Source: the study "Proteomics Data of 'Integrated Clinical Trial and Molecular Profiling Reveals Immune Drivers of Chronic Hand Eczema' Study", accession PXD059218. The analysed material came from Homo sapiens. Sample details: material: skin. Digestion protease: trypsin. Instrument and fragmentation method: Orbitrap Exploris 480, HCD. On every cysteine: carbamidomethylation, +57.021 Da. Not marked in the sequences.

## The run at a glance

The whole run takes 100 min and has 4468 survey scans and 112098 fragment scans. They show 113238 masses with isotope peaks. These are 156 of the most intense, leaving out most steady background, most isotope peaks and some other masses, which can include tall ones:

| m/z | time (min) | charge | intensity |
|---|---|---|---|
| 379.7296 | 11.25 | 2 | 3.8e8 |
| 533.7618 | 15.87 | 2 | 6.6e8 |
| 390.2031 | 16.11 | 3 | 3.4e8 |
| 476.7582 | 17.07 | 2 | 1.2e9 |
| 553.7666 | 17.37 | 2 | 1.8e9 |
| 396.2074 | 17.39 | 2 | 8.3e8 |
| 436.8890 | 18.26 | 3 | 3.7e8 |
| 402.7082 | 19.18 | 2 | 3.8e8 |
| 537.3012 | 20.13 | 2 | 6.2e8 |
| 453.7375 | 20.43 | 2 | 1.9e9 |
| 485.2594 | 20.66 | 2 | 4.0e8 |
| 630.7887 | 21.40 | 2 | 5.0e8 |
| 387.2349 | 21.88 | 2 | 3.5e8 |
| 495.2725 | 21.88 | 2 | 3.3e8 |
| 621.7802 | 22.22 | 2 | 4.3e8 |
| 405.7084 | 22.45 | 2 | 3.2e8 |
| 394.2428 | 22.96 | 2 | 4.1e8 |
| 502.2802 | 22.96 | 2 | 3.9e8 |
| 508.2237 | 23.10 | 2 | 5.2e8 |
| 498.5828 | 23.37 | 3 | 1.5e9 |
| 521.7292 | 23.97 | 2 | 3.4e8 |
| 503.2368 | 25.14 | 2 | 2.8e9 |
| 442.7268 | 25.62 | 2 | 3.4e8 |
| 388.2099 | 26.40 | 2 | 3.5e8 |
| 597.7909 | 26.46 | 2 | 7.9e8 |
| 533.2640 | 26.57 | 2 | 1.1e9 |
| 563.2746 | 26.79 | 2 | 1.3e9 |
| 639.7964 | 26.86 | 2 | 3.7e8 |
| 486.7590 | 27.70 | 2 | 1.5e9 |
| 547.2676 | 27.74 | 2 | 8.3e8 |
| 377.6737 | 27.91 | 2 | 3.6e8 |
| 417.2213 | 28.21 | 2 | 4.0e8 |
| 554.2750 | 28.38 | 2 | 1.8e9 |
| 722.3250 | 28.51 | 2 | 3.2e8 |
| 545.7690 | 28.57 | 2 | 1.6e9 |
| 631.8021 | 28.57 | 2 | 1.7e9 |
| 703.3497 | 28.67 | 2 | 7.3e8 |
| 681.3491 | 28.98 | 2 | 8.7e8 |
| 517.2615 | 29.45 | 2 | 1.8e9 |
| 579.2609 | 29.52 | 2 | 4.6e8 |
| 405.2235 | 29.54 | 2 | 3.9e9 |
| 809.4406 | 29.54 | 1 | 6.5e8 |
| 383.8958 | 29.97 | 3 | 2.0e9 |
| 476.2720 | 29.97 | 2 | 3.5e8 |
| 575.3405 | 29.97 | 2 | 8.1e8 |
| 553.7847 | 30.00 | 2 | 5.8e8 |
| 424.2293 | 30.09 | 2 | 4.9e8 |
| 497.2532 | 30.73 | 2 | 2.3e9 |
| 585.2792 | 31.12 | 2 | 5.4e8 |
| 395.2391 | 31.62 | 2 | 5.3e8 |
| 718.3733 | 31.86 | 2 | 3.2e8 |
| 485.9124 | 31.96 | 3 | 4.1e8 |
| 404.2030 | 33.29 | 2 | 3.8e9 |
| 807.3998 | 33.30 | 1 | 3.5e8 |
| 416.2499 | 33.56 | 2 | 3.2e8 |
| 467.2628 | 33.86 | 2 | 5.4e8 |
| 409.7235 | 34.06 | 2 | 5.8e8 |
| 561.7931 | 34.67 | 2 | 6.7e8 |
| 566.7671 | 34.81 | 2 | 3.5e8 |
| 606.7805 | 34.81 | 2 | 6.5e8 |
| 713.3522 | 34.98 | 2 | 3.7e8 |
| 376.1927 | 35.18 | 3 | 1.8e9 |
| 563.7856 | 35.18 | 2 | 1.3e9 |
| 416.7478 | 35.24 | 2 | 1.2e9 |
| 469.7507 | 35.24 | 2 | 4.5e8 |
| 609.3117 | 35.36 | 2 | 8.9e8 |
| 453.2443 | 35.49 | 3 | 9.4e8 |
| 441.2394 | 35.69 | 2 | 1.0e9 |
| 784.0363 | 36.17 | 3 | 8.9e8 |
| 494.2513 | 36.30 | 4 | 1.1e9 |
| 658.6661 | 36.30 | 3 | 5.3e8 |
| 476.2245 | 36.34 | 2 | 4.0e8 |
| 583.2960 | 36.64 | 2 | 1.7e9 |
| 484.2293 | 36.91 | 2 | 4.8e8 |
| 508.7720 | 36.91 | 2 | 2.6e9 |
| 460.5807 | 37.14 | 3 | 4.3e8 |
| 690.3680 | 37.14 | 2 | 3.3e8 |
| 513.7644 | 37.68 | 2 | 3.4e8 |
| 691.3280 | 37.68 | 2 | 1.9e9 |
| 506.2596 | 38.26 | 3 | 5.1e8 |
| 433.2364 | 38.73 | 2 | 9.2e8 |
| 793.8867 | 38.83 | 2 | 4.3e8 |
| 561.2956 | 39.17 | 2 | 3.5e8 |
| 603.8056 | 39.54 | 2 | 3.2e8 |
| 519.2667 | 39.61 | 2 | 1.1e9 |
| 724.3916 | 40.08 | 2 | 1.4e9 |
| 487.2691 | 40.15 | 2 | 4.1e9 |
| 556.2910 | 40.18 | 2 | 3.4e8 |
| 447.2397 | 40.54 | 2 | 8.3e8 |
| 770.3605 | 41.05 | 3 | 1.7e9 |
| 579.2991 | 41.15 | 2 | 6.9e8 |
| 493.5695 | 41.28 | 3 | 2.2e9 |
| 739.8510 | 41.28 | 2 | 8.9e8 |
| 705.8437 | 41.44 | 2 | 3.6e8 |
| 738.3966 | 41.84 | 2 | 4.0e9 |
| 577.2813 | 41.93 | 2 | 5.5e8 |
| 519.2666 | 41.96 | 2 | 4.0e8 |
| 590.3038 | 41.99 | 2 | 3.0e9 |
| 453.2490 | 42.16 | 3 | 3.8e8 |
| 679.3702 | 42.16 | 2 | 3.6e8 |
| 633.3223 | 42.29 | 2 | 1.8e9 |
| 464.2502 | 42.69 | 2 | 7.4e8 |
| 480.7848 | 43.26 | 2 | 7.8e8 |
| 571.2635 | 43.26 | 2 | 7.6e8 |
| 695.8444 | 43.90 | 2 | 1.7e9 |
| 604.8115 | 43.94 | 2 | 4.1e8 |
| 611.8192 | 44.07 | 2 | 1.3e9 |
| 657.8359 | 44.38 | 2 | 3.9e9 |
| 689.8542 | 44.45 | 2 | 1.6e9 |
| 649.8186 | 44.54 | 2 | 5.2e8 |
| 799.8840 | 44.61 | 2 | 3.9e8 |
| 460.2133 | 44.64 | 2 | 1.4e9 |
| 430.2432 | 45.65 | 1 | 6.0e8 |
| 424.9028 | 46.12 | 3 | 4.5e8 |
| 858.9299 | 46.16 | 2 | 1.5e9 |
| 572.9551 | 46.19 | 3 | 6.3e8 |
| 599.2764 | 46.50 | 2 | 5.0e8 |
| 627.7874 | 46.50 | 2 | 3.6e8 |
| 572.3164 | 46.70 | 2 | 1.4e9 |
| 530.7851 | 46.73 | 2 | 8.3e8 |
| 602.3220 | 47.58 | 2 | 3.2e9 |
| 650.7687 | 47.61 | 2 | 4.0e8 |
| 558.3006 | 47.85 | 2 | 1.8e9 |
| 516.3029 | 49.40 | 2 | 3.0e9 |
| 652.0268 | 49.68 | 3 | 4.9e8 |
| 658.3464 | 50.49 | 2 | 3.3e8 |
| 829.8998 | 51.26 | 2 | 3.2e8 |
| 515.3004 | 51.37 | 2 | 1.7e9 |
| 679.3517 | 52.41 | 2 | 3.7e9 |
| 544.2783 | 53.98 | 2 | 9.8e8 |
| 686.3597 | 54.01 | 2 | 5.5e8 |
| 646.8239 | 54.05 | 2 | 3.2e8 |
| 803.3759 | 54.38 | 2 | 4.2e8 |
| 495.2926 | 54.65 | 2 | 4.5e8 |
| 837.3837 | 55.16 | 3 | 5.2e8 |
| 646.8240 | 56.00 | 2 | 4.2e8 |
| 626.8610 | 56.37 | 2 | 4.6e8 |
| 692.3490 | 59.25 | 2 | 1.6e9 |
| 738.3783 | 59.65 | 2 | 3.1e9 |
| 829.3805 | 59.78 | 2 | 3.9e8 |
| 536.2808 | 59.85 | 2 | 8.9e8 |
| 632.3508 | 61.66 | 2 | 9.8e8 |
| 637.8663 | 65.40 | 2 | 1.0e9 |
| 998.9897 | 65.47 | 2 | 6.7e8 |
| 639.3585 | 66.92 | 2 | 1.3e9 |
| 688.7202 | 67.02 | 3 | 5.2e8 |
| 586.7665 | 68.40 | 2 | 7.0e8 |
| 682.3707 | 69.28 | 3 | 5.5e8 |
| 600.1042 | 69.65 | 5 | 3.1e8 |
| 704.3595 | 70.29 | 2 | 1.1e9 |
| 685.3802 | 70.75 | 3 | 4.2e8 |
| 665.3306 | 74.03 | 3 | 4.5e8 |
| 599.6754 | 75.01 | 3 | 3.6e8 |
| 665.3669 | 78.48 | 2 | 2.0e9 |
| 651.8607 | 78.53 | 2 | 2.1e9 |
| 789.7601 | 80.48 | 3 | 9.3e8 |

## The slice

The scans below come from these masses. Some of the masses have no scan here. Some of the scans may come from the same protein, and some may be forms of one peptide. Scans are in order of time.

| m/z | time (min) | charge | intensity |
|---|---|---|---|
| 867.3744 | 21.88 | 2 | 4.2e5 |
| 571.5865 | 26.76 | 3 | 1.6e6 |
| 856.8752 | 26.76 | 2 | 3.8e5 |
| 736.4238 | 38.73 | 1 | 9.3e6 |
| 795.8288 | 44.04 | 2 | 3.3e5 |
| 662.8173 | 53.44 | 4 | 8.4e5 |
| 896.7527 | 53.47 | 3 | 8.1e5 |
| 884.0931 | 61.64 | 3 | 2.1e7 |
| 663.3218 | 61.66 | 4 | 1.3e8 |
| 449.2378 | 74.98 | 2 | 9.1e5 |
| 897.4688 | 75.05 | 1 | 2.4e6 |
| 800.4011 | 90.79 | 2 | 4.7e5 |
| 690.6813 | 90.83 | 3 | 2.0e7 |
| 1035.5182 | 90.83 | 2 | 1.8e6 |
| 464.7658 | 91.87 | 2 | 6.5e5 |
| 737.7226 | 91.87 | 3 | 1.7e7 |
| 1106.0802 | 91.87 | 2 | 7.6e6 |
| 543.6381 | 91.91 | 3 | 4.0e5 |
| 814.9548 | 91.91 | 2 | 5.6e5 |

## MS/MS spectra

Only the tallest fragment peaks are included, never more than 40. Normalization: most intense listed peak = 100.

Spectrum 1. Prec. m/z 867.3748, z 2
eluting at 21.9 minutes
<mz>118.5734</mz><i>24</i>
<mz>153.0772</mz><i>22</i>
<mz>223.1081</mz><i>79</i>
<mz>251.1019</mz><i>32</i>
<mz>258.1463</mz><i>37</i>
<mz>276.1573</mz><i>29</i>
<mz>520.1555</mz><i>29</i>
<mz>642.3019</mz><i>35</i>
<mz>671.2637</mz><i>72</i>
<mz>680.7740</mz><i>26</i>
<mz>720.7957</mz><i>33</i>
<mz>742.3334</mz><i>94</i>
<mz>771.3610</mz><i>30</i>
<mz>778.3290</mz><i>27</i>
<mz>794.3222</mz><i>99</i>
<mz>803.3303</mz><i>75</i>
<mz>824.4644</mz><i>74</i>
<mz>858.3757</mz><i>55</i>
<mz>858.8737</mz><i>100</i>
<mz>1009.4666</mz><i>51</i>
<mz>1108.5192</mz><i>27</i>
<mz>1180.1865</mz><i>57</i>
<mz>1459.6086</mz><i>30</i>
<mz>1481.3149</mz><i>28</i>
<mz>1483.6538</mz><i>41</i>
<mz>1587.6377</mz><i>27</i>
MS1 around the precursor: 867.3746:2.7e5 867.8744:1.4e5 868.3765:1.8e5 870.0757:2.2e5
Best hit: SYSCQVTHEGSTVEK with a sodium ion in place of a proton (+21.982 Da) (unlocalised) - uncertain
Annotation: 223.1081 (a2) | 251.1019 (b2) | 642.3019 (y6) | 742.3334 (y13 2+) | 771.3610 (y7) | 794.3222 (b14 2+) | 858.3757 (p-H2O 2+) | 858.8737 (p-NH3 2+) | 1009.4666 (y9) | 1108.5192 (y10) | 1483.6538 (y13) | 1587.6377 (b14)

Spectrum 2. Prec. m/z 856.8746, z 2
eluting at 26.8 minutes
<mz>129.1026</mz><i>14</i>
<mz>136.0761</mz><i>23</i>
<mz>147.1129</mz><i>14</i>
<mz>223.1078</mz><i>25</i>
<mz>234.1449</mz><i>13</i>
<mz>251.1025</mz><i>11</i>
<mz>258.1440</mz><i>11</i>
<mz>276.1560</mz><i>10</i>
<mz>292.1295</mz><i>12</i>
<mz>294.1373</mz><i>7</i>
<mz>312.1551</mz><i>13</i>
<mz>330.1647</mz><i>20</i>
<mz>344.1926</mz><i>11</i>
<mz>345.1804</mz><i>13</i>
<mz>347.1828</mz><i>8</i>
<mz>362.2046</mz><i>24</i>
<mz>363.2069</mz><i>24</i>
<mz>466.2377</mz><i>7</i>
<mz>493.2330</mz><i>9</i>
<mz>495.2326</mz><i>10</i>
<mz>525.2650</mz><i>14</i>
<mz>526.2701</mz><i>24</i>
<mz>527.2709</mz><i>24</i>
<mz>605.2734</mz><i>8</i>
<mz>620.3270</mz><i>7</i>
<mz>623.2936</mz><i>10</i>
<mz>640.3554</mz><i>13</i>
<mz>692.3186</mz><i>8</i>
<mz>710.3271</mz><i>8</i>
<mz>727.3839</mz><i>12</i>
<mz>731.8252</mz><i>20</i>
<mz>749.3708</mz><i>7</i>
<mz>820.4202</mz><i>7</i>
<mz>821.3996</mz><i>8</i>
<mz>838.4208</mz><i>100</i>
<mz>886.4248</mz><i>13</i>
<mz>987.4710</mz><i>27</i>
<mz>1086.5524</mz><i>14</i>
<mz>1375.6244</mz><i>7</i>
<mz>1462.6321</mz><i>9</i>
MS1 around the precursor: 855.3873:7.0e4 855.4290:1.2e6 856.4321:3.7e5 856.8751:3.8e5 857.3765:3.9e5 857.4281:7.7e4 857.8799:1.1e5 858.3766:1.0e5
Best hit: SYSCQ[Deamidated]VTHEGSTVEK - secure
Annotation: 129.1026 (y1-H2O) | 136.0761 (Imm-Y) | 147.1129 (y1) | 223.1078 (a2) | 251.1025 (b2) | 258.1440 (y2-H2O) | 276.1560 (y2) | 312.1551 (internal-Q[Deamidated]VT-H2O) | 330.1647 (internal-Q[Deamidated]VT) | 620.3270 (y6) | 731.8252 (y13 2+) | 749.3708 (y7) | 886.4248 (y8) | 987.4710 (y9) | 1086.5524 (y10) | 1375.6244 (y12) | 1462.6321 (y13)

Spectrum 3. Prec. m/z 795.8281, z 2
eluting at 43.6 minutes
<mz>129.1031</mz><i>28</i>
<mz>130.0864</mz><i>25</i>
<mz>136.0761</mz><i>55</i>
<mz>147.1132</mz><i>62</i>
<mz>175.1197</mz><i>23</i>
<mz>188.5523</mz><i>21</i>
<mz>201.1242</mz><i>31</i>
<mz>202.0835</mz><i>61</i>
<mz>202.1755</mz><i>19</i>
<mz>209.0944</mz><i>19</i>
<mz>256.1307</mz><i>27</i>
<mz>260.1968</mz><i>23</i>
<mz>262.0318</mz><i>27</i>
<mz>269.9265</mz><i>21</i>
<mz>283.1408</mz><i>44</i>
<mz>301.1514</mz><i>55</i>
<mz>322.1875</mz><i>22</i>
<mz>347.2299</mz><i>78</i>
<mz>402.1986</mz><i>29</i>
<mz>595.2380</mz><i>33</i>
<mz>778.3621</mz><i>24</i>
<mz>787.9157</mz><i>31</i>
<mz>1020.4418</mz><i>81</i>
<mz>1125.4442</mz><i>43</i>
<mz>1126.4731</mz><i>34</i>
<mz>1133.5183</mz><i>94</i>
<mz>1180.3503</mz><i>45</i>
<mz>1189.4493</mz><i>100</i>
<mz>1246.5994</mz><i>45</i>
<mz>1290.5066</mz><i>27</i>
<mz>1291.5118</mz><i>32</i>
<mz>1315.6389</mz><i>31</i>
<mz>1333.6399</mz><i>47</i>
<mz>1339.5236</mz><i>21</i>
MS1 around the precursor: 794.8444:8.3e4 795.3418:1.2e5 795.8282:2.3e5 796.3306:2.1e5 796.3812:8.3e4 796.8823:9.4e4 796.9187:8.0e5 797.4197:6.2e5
Best hit: NSVTPDM[Oxidation]MEEMYK - uncertain or NSVTPDMM[Oxidation]EEMYK - uncertain or NSVTPDMMEEM[Oxidation]YK - outside chance
Positional isomers that this scan does not fully resolve.
Annotation, taking the likeliest candidate: 129.1031 (y1-H2O) | 130.0864 (y1-NH3) | 136.0761 (Imm-Y) | 147.1132 (y1) | 202.0835 (b2) | 283.1408 (b3-H2O) | 301.1514 (b3) | 402.1986 (b4) | 595.2380 (y9 2+) | 1189.4493 (y9) | 1290.5066 (y10) | 1291.5118 (y10 isotope)

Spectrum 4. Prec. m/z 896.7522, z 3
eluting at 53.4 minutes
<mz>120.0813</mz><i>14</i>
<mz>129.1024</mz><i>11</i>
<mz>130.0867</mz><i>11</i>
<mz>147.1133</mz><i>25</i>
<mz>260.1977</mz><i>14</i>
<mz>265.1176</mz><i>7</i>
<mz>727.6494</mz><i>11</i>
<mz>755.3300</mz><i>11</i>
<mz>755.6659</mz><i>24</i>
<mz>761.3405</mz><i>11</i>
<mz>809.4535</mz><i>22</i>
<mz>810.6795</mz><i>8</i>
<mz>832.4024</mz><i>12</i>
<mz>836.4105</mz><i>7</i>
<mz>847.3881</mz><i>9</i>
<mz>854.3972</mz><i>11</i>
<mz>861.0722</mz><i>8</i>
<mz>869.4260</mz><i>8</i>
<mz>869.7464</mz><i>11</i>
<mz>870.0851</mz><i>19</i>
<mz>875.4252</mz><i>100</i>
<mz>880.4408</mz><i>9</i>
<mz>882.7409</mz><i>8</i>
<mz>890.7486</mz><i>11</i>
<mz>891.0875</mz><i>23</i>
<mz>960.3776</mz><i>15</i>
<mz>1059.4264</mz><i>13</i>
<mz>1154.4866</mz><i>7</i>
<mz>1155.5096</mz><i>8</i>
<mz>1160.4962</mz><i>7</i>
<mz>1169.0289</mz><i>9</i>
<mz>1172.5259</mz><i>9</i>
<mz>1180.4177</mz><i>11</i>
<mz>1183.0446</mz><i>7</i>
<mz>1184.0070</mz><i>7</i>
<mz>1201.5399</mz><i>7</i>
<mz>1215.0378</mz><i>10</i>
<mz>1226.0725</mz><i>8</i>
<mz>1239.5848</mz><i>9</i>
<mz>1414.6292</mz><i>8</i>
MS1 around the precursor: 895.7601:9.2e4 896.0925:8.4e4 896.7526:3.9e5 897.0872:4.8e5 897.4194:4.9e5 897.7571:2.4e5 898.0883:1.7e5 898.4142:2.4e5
Best hit: LVRPEVDVM[Oxidation]CTAFHDNEETFLK with a sodium ion in place of a proton (+21.982 Da); the site is not settled - uncertain
Annotation: 120.0813 (Imm-F) | 129.1024 (y1-H2O) | 130.0867 (y1-NH3) | 147.1133 (y1) | 260.1977 (y2) | 809.4535 (b7) | 836.4105 (b14 2+) | 875.4252 (p-CH4SO 3+) | 880.4408 (y7) | 890.7486 (p-H2O 3+) | 891.0875 (p-NH3 3+) | 1160.4962 (y19 2+) | 1215.0378 (b20 2+)

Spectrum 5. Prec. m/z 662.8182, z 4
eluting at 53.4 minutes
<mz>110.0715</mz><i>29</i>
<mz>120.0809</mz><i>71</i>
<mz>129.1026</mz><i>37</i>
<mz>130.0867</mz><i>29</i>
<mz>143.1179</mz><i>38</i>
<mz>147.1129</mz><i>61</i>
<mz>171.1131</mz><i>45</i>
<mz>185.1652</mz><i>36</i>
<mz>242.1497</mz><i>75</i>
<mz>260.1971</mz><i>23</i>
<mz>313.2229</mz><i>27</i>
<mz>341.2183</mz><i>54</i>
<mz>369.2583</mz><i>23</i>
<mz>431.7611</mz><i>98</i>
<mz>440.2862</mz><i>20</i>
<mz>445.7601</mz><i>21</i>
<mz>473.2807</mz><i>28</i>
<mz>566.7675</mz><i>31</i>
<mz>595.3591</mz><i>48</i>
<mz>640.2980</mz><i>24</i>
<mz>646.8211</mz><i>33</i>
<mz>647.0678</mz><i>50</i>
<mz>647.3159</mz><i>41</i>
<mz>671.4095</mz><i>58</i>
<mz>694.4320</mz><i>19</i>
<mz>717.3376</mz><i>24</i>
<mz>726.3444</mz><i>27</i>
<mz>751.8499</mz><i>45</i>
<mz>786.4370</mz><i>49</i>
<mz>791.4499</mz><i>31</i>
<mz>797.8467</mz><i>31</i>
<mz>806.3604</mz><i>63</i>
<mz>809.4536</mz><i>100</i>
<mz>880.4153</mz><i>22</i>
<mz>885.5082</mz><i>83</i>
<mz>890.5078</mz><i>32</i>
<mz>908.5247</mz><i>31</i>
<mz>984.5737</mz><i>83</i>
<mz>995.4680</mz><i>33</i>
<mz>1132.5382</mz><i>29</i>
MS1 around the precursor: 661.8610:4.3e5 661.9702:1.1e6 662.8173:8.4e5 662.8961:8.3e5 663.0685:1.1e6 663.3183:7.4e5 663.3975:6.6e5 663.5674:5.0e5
Best hit: LVRPEVD[Dehydrated]VM[Oxidation]CTAFHDNEETFLK - uncertain or LVRPEVDVM[Oxidation]CT[Dehydrated]AFHDNEETFLK - outside chance
Positional isomers that this scan does not fully resolve.
Annotation, taking the likeliest candidate: 110.0715 (Imm-H) | 120.0809 (Imm-F) | 129.1026 (y1-H2O) | 130.0867 (y1-NH3) | 147.1129 (y1) | 185.1652 (a2) | 260.1971 (y2) | 369.2583 (b3) | 445.7601 (b8 2+) | 566.7675 (y9 2+) | 595.3591 (b5) | 640.2980 (y10 2+) | 646.8211 (p-CH4SO 4+) | 647.0678 (p-CH4SO 4+ isotope) | 647.3159 (p-CH4SO 4+ 2nd isotope) | 694.4320 (b6) | 717.3376 (y12-H2O 2+) | 726.3444 (y12 2+) | 791.4499 (b7) | 797.8467 (y13-NH3 2+) | 806.3604 (y13 2+) | 890.5078 (b8) | 995.4680 (y8) | 1132.5382 (y9)

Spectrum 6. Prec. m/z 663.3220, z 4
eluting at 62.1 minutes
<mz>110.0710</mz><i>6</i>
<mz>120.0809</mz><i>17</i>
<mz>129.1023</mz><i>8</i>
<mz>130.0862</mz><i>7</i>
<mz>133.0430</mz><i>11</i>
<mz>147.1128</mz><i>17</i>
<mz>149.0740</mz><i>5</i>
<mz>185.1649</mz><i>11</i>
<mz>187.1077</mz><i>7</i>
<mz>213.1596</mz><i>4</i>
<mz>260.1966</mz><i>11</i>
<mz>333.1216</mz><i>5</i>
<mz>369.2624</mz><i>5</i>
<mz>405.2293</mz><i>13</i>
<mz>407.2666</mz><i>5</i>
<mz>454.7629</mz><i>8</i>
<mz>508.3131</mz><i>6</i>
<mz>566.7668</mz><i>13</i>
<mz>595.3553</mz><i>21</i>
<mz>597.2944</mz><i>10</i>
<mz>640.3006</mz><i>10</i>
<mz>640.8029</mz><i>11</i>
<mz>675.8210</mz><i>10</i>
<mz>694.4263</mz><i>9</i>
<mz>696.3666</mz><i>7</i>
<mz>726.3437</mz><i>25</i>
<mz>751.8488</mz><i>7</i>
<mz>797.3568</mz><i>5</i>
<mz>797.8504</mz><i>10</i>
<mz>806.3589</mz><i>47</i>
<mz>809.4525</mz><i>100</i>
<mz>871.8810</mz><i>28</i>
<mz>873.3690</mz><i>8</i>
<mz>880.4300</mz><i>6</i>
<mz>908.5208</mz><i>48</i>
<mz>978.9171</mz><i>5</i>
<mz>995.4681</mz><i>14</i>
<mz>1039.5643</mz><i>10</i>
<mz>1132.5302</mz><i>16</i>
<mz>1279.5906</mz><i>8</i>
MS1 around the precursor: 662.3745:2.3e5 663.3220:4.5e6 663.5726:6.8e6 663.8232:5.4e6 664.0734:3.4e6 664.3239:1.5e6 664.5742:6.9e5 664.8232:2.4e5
Best hit: LVRPEVDVMCTAFHDNEETFLK - secure
Annotation: 110.0710 (Imm-H) | 120.0809 (Imm-F) | 129.1023 (y1-H2O) | 130.0862 (y1-NH3) | 133.0430 (Imm-C(cam)) | 147.1128 (y1) | 185.1649 (a2) | 213.1596 (b2) | 260.1966 (y2) | 333.1216 (internal-CTA) | 369.2624 (b3) | 405.2293 (b7 2+) | 407.2666 (y3) | 454.7629 (b8 2+) | 508.3131 (y4) | 566.7668 (y9 2+) | 595.3553 (b5) | 640.3006 (y10 2+) | 640.8029 (y10 2+ isotope) | 675.8210 (y11 2+) | 694.4263 (b6) | 726.3437 (y12 2+) | 797.3568 (y13-H2O 2+) | 797.8504 (y13-NH3 2+) | 806.3589 (y13 2+) | 809.4525 (b7) | 871.8810 (y14 2+) | 908.5208 (b8) | 995.4681 (y8) | 1039.5643 (b9) | 1132.5302 (y9) | 1279.5906 (y10)

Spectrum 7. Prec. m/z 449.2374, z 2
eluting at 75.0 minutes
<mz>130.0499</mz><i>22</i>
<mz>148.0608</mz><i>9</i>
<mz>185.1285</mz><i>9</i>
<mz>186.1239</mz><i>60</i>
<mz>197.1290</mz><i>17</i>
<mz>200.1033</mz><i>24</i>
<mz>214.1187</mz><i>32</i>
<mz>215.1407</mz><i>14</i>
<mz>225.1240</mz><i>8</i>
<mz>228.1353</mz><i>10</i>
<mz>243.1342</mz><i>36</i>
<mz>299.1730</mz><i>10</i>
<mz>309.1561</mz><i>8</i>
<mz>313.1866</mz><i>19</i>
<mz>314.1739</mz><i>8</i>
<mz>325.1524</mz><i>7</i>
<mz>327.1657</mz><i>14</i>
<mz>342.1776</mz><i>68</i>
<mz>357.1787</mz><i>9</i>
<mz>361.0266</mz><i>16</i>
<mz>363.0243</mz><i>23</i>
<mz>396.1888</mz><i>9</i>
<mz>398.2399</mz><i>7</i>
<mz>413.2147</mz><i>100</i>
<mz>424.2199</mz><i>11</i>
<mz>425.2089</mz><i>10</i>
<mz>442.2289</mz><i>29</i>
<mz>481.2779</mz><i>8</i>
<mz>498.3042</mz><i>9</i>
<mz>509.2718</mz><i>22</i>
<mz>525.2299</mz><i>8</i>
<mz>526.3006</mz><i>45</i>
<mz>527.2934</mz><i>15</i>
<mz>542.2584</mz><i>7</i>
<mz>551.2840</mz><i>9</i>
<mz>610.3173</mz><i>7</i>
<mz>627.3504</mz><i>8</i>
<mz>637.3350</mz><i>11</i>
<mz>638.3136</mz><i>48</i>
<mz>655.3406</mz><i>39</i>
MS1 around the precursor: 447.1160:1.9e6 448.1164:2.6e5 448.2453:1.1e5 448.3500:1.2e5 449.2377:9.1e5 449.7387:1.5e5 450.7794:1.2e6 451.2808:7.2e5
Best hit: ELELKHE - probable
Annotation: 130.0499 (y1-H2O) | 148.0608 (y1) | 215.1407 (a2) | 225.1240 (b2-H2O) | 243.1342 (b2) | 396.1888 (y3-NH3) | 413.2147 (y3) | 509.2718 (y4-NH3) | 526.3006 (y4) | 637.3350 (y5-H2O) | 638.3136 (y5-NH3) | 655.3406 (y5)

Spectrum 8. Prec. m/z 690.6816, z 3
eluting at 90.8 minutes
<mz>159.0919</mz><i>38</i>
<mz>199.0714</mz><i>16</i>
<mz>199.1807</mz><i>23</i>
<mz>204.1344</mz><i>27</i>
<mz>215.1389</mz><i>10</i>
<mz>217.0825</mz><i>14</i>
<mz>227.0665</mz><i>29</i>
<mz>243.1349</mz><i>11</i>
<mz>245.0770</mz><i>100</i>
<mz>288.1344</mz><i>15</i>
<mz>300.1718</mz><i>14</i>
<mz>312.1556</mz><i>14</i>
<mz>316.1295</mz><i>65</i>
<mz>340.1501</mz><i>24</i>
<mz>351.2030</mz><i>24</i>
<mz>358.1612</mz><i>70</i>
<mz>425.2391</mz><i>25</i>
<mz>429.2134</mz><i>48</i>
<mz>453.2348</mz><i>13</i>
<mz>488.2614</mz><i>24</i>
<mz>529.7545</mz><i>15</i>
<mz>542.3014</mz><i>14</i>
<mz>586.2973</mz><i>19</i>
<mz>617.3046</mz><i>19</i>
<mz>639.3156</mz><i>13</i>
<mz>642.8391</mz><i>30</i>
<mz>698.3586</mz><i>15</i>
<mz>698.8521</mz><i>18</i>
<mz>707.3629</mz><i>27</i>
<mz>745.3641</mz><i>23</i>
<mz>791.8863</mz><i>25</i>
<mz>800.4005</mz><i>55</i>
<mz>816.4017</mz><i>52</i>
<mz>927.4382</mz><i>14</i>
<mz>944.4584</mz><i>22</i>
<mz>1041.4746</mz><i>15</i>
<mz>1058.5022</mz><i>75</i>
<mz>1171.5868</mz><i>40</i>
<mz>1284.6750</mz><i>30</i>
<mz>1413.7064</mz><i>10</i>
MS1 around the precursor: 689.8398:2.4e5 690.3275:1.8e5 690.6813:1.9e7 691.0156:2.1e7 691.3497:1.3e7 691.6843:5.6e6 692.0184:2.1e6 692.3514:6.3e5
Best hit: EDLIWELLNQAQEHFGK - secure
Annotation: 159.0919 (Imm-W) | 204.1344 (y2) | 215.1389 (internal-EL-CO) | 217.0825 (a2) | 227.0665 (b2-H2O) | 243.1349 (internal-EL) | 245.0770 (b2) | 288.1344 (internal-WE-CO) | 300.1718 (internal-IW) | 316.1295 (internal-WE) | 340.1501 (b3-H2O) | 351.2030 (y3) | 358.1612 (b3) | 429.2134 (internal-IWE) | 453.2348 (b4-H2O) | 488.2614 (y4) | 529.7545 (y9 2+) | 542.3014 (internal-LIWE) | 586.2973 (y10 2+) | 617.3046 (y5) | 639.3156 (b5-H2O) | 642.8391 (y11 2+) | 698.3586 (y12-H2O 2+) | 698.8521 (y12-NH3 2+) | 707.3629 (y12 2+) | 745.3641 (y6) | 791.8863 (y13-NH3 2+) | 800.4005 (y13 2+) | 816.4017 (y7) | 927.4382 (y8-NH3) | 944.4584 (y8) | 1041.4746 (y9-NH3) | 1058.5022 (y9) | 1171.5868 (y10) | 1284.6750 (y11) | 1413.7064 (y12)

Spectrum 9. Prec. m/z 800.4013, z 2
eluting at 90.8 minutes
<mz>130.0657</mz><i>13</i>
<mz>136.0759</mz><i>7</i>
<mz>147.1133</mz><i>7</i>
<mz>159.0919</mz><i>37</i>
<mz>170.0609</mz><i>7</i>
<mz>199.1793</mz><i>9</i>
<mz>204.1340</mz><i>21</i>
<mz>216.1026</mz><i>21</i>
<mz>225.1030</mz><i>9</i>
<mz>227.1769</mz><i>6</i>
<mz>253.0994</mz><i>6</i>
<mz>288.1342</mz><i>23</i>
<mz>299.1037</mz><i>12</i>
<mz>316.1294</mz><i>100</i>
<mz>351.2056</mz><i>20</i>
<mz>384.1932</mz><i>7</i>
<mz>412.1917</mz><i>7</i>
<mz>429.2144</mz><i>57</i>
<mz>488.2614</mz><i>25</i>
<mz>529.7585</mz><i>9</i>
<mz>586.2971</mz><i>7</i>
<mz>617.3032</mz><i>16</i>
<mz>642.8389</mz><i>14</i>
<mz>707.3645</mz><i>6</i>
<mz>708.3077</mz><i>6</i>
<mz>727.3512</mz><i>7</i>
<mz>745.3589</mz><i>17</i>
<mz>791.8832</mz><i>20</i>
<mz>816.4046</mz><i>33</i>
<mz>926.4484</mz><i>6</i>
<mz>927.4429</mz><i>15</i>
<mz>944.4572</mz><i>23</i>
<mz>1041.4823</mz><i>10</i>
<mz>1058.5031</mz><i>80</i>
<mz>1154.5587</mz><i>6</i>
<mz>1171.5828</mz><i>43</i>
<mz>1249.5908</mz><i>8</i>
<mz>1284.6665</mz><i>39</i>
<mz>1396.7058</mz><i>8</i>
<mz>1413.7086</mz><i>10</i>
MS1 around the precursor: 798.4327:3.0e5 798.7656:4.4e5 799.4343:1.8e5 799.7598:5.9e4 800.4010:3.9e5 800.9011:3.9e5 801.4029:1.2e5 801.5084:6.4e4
Compared with scan 8, this peptide measures about 470.23 Da lighter. Shared peaks include that scan's y9, y9 2+, y10, y10 2+, y11, y11 2+, y12 and y12 2+.
Best hit: WELLNQAQEHFGK - secure
Annotation: 147.1133 (y1) | 159.0919 (Imm-W) | 199.1793 (internal-LL-CO) | 204.1340 (y2) | 227.1769 (internal-LL) | 288.1342 (a2) | 316.1294 (b2) | 351.2056 (y3) | 429.2144 (b3) | 488.2614 (y4) | 529.7585 (y9 2+) | 586.2971 (y10 2+) | 617.3032 (y5) | 642.8389 (y11 2+) | 707.3645 (y12 2+) | 727.3512 (b12 2+) | 745.3589 (y6) | 791.8832 (p-NH3 2+) | 816.4046 (y7) | 926.4484 (y8-H2O) | 927.4429 (y8-NH3) | 944.4572 (y8) | 1041.4823 (y9-NH3) | 1058.5031 (y9) | 1154.5587 (y10-NH3) | 1171.5828 (y10) | 1249.5908 (b10) | 1284.6665 (y11) | 1396.7058 (y12-NH3) | 1413.7086 (y12)

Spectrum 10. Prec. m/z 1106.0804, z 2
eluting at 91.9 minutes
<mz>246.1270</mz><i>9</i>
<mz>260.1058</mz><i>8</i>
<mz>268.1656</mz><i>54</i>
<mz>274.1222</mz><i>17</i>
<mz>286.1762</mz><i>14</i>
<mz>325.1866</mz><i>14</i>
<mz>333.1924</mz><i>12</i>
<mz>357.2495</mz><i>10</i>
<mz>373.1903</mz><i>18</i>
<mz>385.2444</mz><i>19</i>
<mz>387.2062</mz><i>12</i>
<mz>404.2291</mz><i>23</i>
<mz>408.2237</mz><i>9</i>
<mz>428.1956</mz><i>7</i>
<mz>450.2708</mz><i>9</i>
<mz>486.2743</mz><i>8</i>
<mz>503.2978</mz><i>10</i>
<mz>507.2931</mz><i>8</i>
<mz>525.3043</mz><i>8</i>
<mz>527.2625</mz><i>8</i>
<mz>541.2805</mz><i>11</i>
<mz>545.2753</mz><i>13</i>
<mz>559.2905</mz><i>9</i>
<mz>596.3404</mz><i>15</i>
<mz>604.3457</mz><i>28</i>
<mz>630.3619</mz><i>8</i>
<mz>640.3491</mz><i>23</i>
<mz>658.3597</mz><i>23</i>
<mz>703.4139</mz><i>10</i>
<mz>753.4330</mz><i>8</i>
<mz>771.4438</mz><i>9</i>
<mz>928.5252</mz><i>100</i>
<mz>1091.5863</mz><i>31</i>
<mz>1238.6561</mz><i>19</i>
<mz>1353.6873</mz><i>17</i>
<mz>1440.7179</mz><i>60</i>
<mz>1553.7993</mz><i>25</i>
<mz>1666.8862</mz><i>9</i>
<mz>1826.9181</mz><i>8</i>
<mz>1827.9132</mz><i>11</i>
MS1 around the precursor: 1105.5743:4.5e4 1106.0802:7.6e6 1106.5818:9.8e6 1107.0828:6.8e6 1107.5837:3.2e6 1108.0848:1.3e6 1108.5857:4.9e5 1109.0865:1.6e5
Best hit: ATLVCLISDFYPGAVTVAWK - secure
Annotation: 246.1270 (internal-CL-CO) | 260.1058 (internal-VC) | 268.1656 (b3-H2O) | 274.1222 (internal-CL) | 286.1762 (b3) | 325.1866 (internal-PGAV) | 333.1924 (y2) | 357.2495 (a4) | 373.1903 (internal-LVC) | 385.2444 (b4) | 387.2062 (y3-NH3) | 404.2291 (y3) | 486.2743 (y4-NH3) | 503.2978 (y4) | 525.3043 (internal-PGAVTV) | 527.2625 (b5-H2O) | 545.2753 (b5) | 604.3457 (y5) | 630.3619 (a6) | 640.3491 (b6-H2O) | 658.3597 (b6) | 703.4139 (y6) | 753.4330 (b7-H2O) | 771.4438 (b7) | 928.5252 (y9) | 1091.5863 (y10) | 1238.6561 (y11) | 1353.6873 (y12) | 1440.7179 (y13) | 1553.7993 (y14) | 1666.8862 (y15) | 1826.9181 (y16) | 1827.9132 (y16 isotope)

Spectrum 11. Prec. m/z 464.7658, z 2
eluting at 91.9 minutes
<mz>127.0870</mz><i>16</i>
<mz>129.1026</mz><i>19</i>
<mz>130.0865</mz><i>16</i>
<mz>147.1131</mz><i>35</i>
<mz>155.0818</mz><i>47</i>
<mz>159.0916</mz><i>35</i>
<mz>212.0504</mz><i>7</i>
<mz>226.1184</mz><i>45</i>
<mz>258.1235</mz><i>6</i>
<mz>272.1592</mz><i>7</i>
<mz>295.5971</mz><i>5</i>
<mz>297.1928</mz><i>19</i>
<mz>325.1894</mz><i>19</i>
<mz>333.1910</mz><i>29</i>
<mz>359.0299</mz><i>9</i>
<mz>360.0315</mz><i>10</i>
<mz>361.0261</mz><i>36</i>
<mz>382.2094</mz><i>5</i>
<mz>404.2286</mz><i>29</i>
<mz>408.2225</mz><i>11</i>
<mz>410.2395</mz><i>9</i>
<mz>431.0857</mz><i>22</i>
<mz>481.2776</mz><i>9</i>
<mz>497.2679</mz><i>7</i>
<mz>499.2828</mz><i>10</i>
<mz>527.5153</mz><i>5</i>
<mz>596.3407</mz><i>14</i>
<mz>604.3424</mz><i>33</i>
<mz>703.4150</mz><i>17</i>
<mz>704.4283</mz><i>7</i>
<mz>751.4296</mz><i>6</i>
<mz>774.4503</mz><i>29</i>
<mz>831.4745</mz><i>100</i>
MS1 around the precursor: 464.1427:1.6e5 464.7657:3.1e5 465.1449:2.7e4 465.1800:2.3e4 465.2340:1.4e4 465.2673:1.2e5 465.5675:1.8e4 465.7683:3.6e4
Compared with scan 10, this peptide measures about 1282.63 Da lighter. The two peak together, so the shorter may have broken off the longer in the ion source. Recurring here: that scan's y2, y3, y5 and y6.
Best hit: PGAVTVAWK - secure
Annotation: 127.0870 (a2) | 129.1026 (y1-H2O) | 130.0865 (y1-NH3) | 147.1131 (y1) | 155.0818 (b2) | 159.0916 (Imm-W) | 226.1184 (b3) | 258.1235 (internal-AW) | 272.1592 (internal-AVT) | 297.1928 (a4) | 325.1894 (b4) | 333.1910 (y2) | 404.2286 (y3) | 408.2225 (b5-H2O) | 596.3407 (b7) | 604.3424 (y5) | 703.4150 (y6) | 774.4503 (y7) | 831.4745 (y8)

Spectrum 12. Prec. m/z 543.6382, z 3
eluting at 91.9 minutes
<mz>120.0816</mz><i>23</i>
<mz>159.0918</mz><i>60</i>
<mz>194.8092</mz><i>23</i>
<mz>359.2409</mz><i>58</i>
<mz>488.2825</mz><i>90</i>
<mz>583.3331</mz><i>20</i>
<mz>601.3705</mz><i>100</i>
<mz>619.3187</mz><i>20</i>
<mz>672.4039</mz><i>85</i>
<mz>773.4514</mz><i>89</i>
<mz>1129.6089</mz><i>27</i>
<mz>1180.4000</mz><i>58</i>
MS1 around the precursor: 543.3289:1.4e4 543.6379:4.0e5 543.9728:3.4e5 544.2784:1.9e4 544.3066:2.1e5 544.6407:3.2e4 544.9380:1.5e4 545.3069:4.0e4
Best hit: ADIWSLGITAIELAR - probable
Annotation: 159.0918 (Imm-W) | 359.2409 (y3) | 488.2825 (y4) | 601.3705 (y5) | 672.4039 (y6) | 773.4514 (y7)

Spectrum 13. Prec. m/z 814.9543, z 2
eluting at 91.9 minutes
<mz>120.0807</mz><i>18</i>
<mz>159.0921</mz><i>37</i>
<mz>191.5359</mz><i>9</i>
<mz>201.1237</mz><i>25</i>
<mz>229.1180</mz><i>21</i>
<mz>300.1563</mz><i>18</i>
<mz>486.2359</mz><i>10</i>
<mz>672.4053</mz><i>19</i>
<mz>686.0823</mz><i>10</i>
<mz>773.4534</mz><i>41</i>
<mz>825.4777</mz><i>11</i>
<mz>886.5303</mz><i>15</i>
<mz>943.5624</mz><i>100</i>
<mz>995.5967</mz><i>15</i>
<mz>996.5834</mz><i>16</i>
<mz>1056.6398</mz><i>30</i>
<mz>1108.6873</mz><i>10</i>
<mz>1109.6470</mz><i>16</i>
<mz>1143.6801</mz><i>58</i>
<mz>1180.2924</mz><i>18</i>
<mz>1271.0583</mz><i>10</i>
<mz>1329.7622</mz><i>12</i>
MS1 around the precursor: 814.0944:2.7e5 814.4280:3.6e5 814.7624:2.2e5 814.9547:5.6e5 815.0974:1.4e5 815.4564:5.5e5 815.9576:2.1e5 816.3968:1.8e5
Best hit: ADIWSLGITAIELAR - secure
Annotation: 159.0921 (Imm-W) | 201.1237 (internal-SL) | 229.1180 (internal-DI) | 300.1563 (b3) | 486.2359 (b4) | 672.4053 (y6) | 773.4534 (y7) | 886.5303 (y8) | 943.5624 (y9) | 1056.6398 (y10) | 1143.6801 (y11) | 1329.7622 (y12)

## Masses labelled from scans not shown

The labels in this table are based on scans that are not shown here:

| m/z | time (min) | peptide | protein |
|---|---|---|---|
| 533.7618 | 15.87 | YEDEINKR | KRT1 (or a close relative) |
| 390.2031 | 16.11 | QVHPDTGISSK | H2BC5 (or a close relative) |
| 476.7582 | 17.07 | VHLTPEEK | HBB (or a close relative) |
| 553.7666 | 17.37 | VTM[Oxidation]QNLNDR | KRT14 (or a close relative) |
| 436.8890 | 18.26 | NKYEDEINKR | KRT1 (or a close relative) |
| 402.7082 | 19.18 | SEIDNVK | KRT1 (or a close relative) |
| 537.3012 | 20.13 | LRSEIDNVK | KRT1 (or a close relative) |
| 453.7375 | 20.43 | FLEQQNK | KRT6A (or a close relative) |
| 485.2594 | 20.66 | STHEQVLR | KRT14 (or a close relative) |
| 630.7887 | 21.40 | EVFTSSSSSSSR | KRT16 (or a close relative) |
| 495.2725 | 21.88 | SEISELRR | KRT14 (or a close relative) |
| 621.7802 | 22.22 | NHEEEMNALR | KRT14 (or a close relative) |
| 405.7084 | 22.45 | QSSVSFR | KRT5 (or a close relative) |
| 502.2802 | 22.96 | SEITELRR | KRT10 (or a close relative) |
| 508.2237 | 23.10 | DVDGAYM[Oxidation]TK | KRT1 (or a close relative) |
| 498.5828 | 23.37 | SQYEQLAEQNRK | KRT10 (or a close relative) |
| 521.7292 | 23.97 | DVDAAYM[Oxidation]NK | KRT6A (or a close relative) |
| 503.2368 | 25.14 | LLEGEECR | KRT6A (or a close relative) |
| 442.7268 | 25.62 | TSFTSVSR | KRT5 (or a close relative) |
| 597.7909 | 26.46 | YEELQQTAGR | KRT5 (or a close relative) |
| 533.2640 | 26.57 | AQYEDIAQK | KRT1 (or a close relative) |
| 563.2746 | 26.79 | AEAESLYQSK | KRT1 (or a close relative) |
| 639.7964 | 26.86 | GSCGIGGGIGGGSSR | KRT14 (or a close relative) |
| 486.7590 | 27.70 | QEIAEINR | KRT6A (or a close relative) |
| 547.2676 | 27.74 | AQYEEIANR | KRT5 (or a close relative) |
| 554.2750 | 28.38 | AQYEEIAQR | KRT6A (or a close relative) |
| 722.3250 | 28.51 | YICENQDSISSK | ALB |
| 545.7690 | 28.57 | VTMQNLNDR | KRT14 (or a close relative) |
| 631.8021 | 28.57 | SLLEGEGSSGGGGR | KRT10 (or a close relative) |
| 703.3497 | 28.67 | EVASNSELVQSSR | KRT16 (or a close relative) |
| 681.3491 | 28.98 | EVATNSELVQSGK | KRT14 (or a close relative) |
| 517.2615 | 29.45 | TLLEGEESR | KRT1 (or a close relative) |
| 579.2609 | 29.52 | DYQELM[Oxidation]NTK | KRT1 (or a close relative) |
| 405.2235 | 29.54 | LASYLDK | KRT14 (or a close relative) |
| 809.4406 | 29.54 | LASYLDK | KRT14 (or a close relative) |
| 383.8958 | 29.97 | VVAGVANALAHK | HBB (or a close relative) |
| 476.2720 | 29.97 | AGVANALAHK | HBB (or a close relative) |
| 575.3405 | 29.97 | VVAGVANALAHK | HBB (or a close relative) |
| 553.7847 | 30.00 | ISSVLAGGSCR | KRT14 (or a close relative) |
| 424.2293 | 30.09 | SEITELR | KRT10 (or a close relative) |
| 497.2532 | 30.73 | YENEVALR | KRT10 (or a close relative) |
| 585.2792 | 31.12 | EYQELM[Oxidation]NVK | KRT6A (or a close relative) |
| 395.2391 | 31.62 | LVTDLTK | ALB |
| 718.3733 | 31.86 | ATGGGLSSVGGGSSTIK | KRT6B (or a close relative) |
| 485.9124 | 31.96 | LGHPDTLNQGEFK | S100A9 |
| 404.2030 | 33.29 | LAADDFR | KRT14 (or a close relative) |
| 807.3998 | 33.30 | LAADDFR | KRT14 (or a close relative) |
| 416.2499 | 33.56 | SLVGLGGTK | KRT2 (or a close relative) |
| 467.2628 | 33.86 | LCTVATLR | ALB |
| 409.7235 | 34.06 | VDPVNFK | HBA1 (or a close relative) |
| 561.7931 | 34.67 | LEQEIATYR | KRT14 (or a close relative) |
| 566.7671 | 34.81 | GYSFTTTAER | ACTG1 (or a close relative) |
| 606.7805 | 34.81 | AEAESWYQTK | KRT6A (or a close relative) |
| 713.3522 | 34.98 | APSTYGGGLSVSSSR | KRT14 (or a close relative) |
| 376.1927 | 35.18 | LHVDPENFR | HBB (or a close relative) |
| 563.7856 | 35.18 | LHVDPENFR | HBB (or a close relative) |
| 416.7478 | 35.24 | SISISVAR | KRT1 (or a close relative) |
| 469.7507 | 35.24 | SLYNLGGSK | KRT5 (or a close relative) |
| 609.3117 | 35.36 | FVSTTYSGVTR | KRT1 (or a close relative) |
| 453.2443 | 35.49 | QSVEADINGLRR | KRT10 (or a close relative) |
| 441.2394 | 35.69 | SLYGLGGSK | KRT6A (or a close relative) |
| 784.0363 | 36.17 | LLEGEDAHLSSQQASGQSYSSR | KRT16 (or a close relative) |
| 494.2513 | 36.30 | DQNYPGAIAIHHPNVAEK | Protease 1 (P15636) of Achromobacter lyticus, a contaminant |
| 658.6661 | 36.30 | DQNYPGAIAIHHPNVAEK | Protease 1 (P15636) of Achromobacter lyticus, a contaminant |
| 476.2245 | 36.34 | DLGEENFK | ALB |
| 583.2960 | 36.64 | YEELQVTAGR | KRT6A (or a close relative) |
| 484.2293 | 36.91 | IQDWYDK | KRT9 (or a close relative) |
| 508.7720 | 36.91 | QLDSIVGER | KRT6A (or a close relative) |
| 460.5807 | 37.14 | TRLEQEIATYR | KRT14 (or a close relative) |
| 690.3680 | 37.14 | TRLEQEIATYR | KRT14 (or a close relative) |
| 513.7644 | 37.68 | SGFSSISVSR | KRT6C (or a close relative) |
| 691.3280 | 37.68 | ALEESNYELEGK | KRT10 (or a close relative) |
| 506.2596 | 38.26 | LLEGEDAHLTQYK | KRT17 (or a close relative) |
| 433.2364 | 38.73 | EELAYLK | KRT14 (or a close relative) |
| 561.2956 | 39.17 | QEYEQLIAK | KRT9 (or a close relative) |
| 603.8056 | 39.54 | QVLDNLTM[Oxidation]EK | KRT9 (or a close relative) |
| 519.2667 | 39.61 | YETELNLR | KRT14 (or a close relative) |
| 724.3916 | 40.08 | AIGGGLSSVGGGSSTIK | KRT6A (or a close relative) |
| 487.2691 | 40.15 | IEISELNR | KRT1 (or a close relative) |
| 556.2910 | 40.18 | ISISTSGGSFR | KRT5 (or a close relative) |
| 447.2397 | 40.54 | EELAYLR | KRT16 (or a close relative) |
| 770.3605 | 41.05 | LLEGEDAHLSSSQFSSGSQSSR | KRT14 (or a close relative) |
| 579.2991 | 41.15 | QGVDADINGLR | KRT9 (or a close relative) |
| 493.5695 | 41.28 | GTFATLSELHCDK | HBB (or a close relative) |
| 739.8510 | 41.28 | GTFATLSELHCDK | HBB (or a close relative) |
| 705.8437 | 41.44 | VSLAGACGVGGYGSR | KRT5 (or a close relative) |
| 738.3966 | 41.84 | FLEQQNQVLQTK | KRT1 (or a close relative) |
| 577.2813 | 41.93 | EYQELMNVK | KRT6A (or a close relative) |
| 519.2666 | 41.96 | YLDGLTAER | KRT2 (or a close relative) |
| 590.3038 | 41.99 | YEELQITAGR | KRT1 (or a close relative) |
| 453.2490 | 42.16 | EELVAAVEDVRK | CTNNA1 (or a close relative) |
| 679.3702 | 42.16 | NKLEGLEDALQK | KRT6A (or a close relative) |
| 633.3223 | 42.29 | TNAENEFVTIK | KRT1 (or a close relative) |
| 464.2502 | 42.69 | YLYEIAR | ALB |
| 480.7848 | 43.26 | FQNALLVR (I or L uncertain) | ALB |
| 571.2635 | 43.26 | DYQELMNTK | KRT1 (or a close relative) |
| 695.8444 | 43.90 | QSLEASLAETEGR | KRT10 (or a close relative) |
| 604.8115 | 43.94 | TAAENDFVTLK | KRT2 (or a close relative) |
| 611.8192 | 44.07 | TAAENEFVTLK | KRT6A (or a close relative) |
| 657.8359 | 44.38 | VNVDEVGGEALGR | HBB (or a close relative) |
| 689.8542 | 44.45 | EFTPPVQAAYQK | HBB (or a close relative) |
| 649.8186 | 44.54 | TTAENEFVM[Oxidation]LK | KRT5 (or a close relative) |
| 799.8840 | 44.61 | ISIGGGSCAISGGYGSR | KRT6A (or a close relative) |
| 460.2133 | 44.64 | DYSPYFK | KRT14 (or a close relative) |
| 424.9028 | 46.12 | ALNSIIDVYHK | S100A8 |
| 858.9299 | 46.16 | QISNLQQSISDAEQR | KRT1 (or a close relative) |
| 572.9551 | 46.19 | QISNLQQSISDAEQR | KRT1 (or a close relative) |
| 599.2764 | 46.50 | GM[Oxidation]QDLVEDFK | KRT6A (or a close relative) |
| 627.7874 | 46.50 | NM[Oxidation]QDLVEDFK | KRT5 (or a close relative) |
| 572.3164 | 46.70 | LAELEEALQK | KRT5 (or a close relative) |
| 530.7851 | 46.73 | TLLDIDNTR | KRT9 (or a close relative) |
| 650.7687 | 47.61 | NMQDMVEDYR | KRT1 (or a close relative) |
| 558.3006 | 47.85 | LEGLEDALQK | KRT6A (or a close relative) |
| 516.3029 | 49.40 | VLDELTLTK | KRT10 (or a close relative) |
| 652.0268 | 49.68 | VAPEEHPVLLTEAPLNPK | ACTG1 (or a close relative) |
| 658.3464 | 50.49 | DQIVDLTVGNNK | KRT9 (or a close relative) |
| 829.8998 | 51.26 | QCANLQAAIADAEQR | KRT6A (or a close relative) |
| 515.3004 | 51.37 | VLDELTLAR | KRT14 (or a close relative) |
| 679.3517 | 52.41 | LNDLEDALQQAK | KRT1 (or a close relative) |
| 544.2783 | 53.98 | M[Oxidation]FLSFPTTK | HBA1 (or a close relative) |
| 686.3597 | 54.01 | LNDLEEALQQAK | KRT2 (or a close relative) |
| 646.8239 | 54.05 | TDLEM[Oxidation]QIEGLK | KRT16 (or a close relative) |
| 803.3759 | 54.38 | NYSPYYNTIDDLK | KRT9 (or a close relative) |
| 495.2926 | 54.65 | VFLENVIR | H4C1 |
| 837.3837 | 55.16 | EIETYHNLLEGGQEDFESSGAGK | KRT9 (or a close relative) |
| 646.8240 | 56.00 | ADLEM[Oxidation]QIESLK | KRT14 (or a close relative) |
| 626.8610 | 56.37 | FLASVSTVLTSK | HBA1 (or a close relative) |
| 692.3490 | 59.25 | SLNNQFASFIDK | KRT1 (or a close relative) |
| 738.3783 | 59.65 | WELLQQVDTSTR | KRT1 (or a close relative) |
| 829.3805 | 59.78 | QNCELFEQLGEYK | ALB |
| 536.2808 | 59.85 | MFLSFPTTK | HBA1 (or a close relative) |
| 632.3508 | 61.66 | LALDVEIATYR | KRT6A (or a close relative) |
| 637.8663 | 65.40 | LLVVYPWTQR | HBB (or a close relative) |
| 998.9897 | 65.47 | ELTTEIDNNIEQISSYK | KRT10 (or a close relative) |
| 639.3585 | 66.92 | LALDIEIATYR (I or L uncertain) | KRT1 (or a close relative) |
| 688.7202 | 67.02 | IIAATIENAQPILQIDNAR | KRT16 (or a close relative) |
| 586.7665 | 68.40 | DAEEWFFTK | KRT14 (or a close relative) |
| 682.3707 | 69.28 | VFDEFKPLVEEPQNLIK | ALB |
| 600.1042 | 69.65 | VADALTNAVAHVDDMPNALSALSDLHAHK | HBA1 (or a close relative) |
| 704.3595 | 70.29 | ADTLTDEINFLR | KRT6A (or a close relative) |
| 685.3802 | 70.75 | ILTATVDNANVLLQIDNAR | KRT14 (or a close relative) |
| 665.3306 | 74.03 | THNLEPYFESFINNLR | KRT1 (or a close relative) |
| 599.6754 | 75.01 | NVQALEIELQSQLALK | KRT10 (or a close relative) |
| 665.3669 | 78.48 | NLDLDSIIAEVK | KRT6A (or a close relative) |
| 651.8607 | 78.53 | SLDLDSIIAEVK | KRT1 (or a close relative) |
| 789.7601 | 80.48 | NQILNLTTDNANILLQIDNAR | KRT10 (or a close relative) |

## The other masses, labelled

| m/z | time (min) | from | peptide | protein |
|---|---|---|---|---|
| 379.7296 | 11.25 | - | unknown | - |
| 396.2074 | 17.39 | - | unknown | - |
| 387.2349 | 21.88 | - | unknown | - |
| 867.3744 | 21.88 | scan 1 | SYSCQVTHEGSTVEK with a sodium ion in place of a proton (+21.982 Da); the site is not settled (only a guess) | Immunoglobulin lambda-1 light chain (P0DOX8) (or a close relative), if the peptide is right |
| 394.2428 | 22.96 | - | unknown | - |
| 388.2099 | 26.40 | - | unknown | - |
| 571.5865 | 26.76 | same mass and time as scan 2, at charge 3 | SYSCQ[Deamidated]VTHEGSTVEK | Immunoglobulin lambda-1 light chain (P0DOX8) (or a close relative) |
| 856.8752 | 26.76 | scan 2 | SYSCQ[Deamidated]VTHEGSTVEK | Immunoglobulin lambda-1 light chain (P0DOX8) (or a close relative) |
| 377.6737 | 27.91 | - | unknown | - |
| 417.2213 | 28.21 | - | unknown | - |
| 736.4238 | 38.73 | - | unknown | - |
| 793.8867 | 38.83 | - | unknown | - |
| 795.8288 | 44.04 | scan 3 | NSVTPDM[Oxidation]MEEMYK (site uncertain) | RPL5 |
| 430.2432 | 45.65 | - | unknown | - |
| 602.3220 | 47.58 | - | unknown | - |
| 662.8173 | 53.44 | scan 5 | LVRPEVD[Dehydrated]VM[Oxidation]CTAFHDNEETFLK (uncertain) | ALB, if the peptide is right |
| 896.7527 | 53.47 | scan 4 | LVRPEVDVM[Oxidation]CTAFHDNEETFLK + a sodium ion in place of a proton (+21.982 Da) (site open) (only a guess) | ALB, if the peptide is right |
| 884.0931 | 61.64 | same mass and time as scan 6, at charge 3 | LVRPEVDVMCTAFHDNEETFLK | ALB |
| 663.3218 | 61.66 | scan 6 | LVRPEVDVMCTAFHDNEETFLK | ALB |
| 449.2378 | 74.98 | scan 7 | ELELKHE | AKAP9 (or a close relative) |
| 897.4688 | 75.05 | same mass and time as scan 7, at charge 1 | ELELKHE | AKAP9 (or a close relative) |
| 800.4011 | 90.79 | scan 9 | WELLNQAQEHFGK | TF |
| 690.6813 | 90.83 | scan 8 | EDLIWELLNQAQEHFGK | TF |
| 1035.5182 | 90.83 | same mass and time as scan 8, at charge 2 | EDLIWELLNQAQEHFGK | TF |
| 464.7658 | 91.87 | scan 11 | PGAVTVAWK | Immunoglobulin lambda-1 light chain (P0DOX8) (or a close relative) |
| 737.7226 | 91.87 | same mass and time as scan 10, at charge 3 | ATLVCLISDFYPGAVTVAWK | Immunoglobulin lambda-1 light chain (P0DOX8) (or a close relative) |
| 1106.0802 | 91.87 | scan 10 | ATLVCLISDFYPGAVTVAWK | Immunoglobulin lambda-1 light chain (P0DOX8) (or a close relative) |
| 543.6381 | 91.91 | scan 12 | ADIWSLGITAIELAR | STK24 |
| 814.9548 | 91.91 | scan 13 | ADIWSLGITAIELAR | STK24 |

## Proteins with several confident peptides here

- Scans 2, 10 and 11: 3 peptides of Immunoglobulin lambda-1 light chain (P0DOX8). These scans cover residues 134-153 and 194-208 of its 216 residues. Each could also come from a close relative. Scan 1 may belong here too.
- Scans 8 and 9: 2 peptides of Serotransferrin (TF, P02787). These scans cover residues 279-295 of its 698 residues.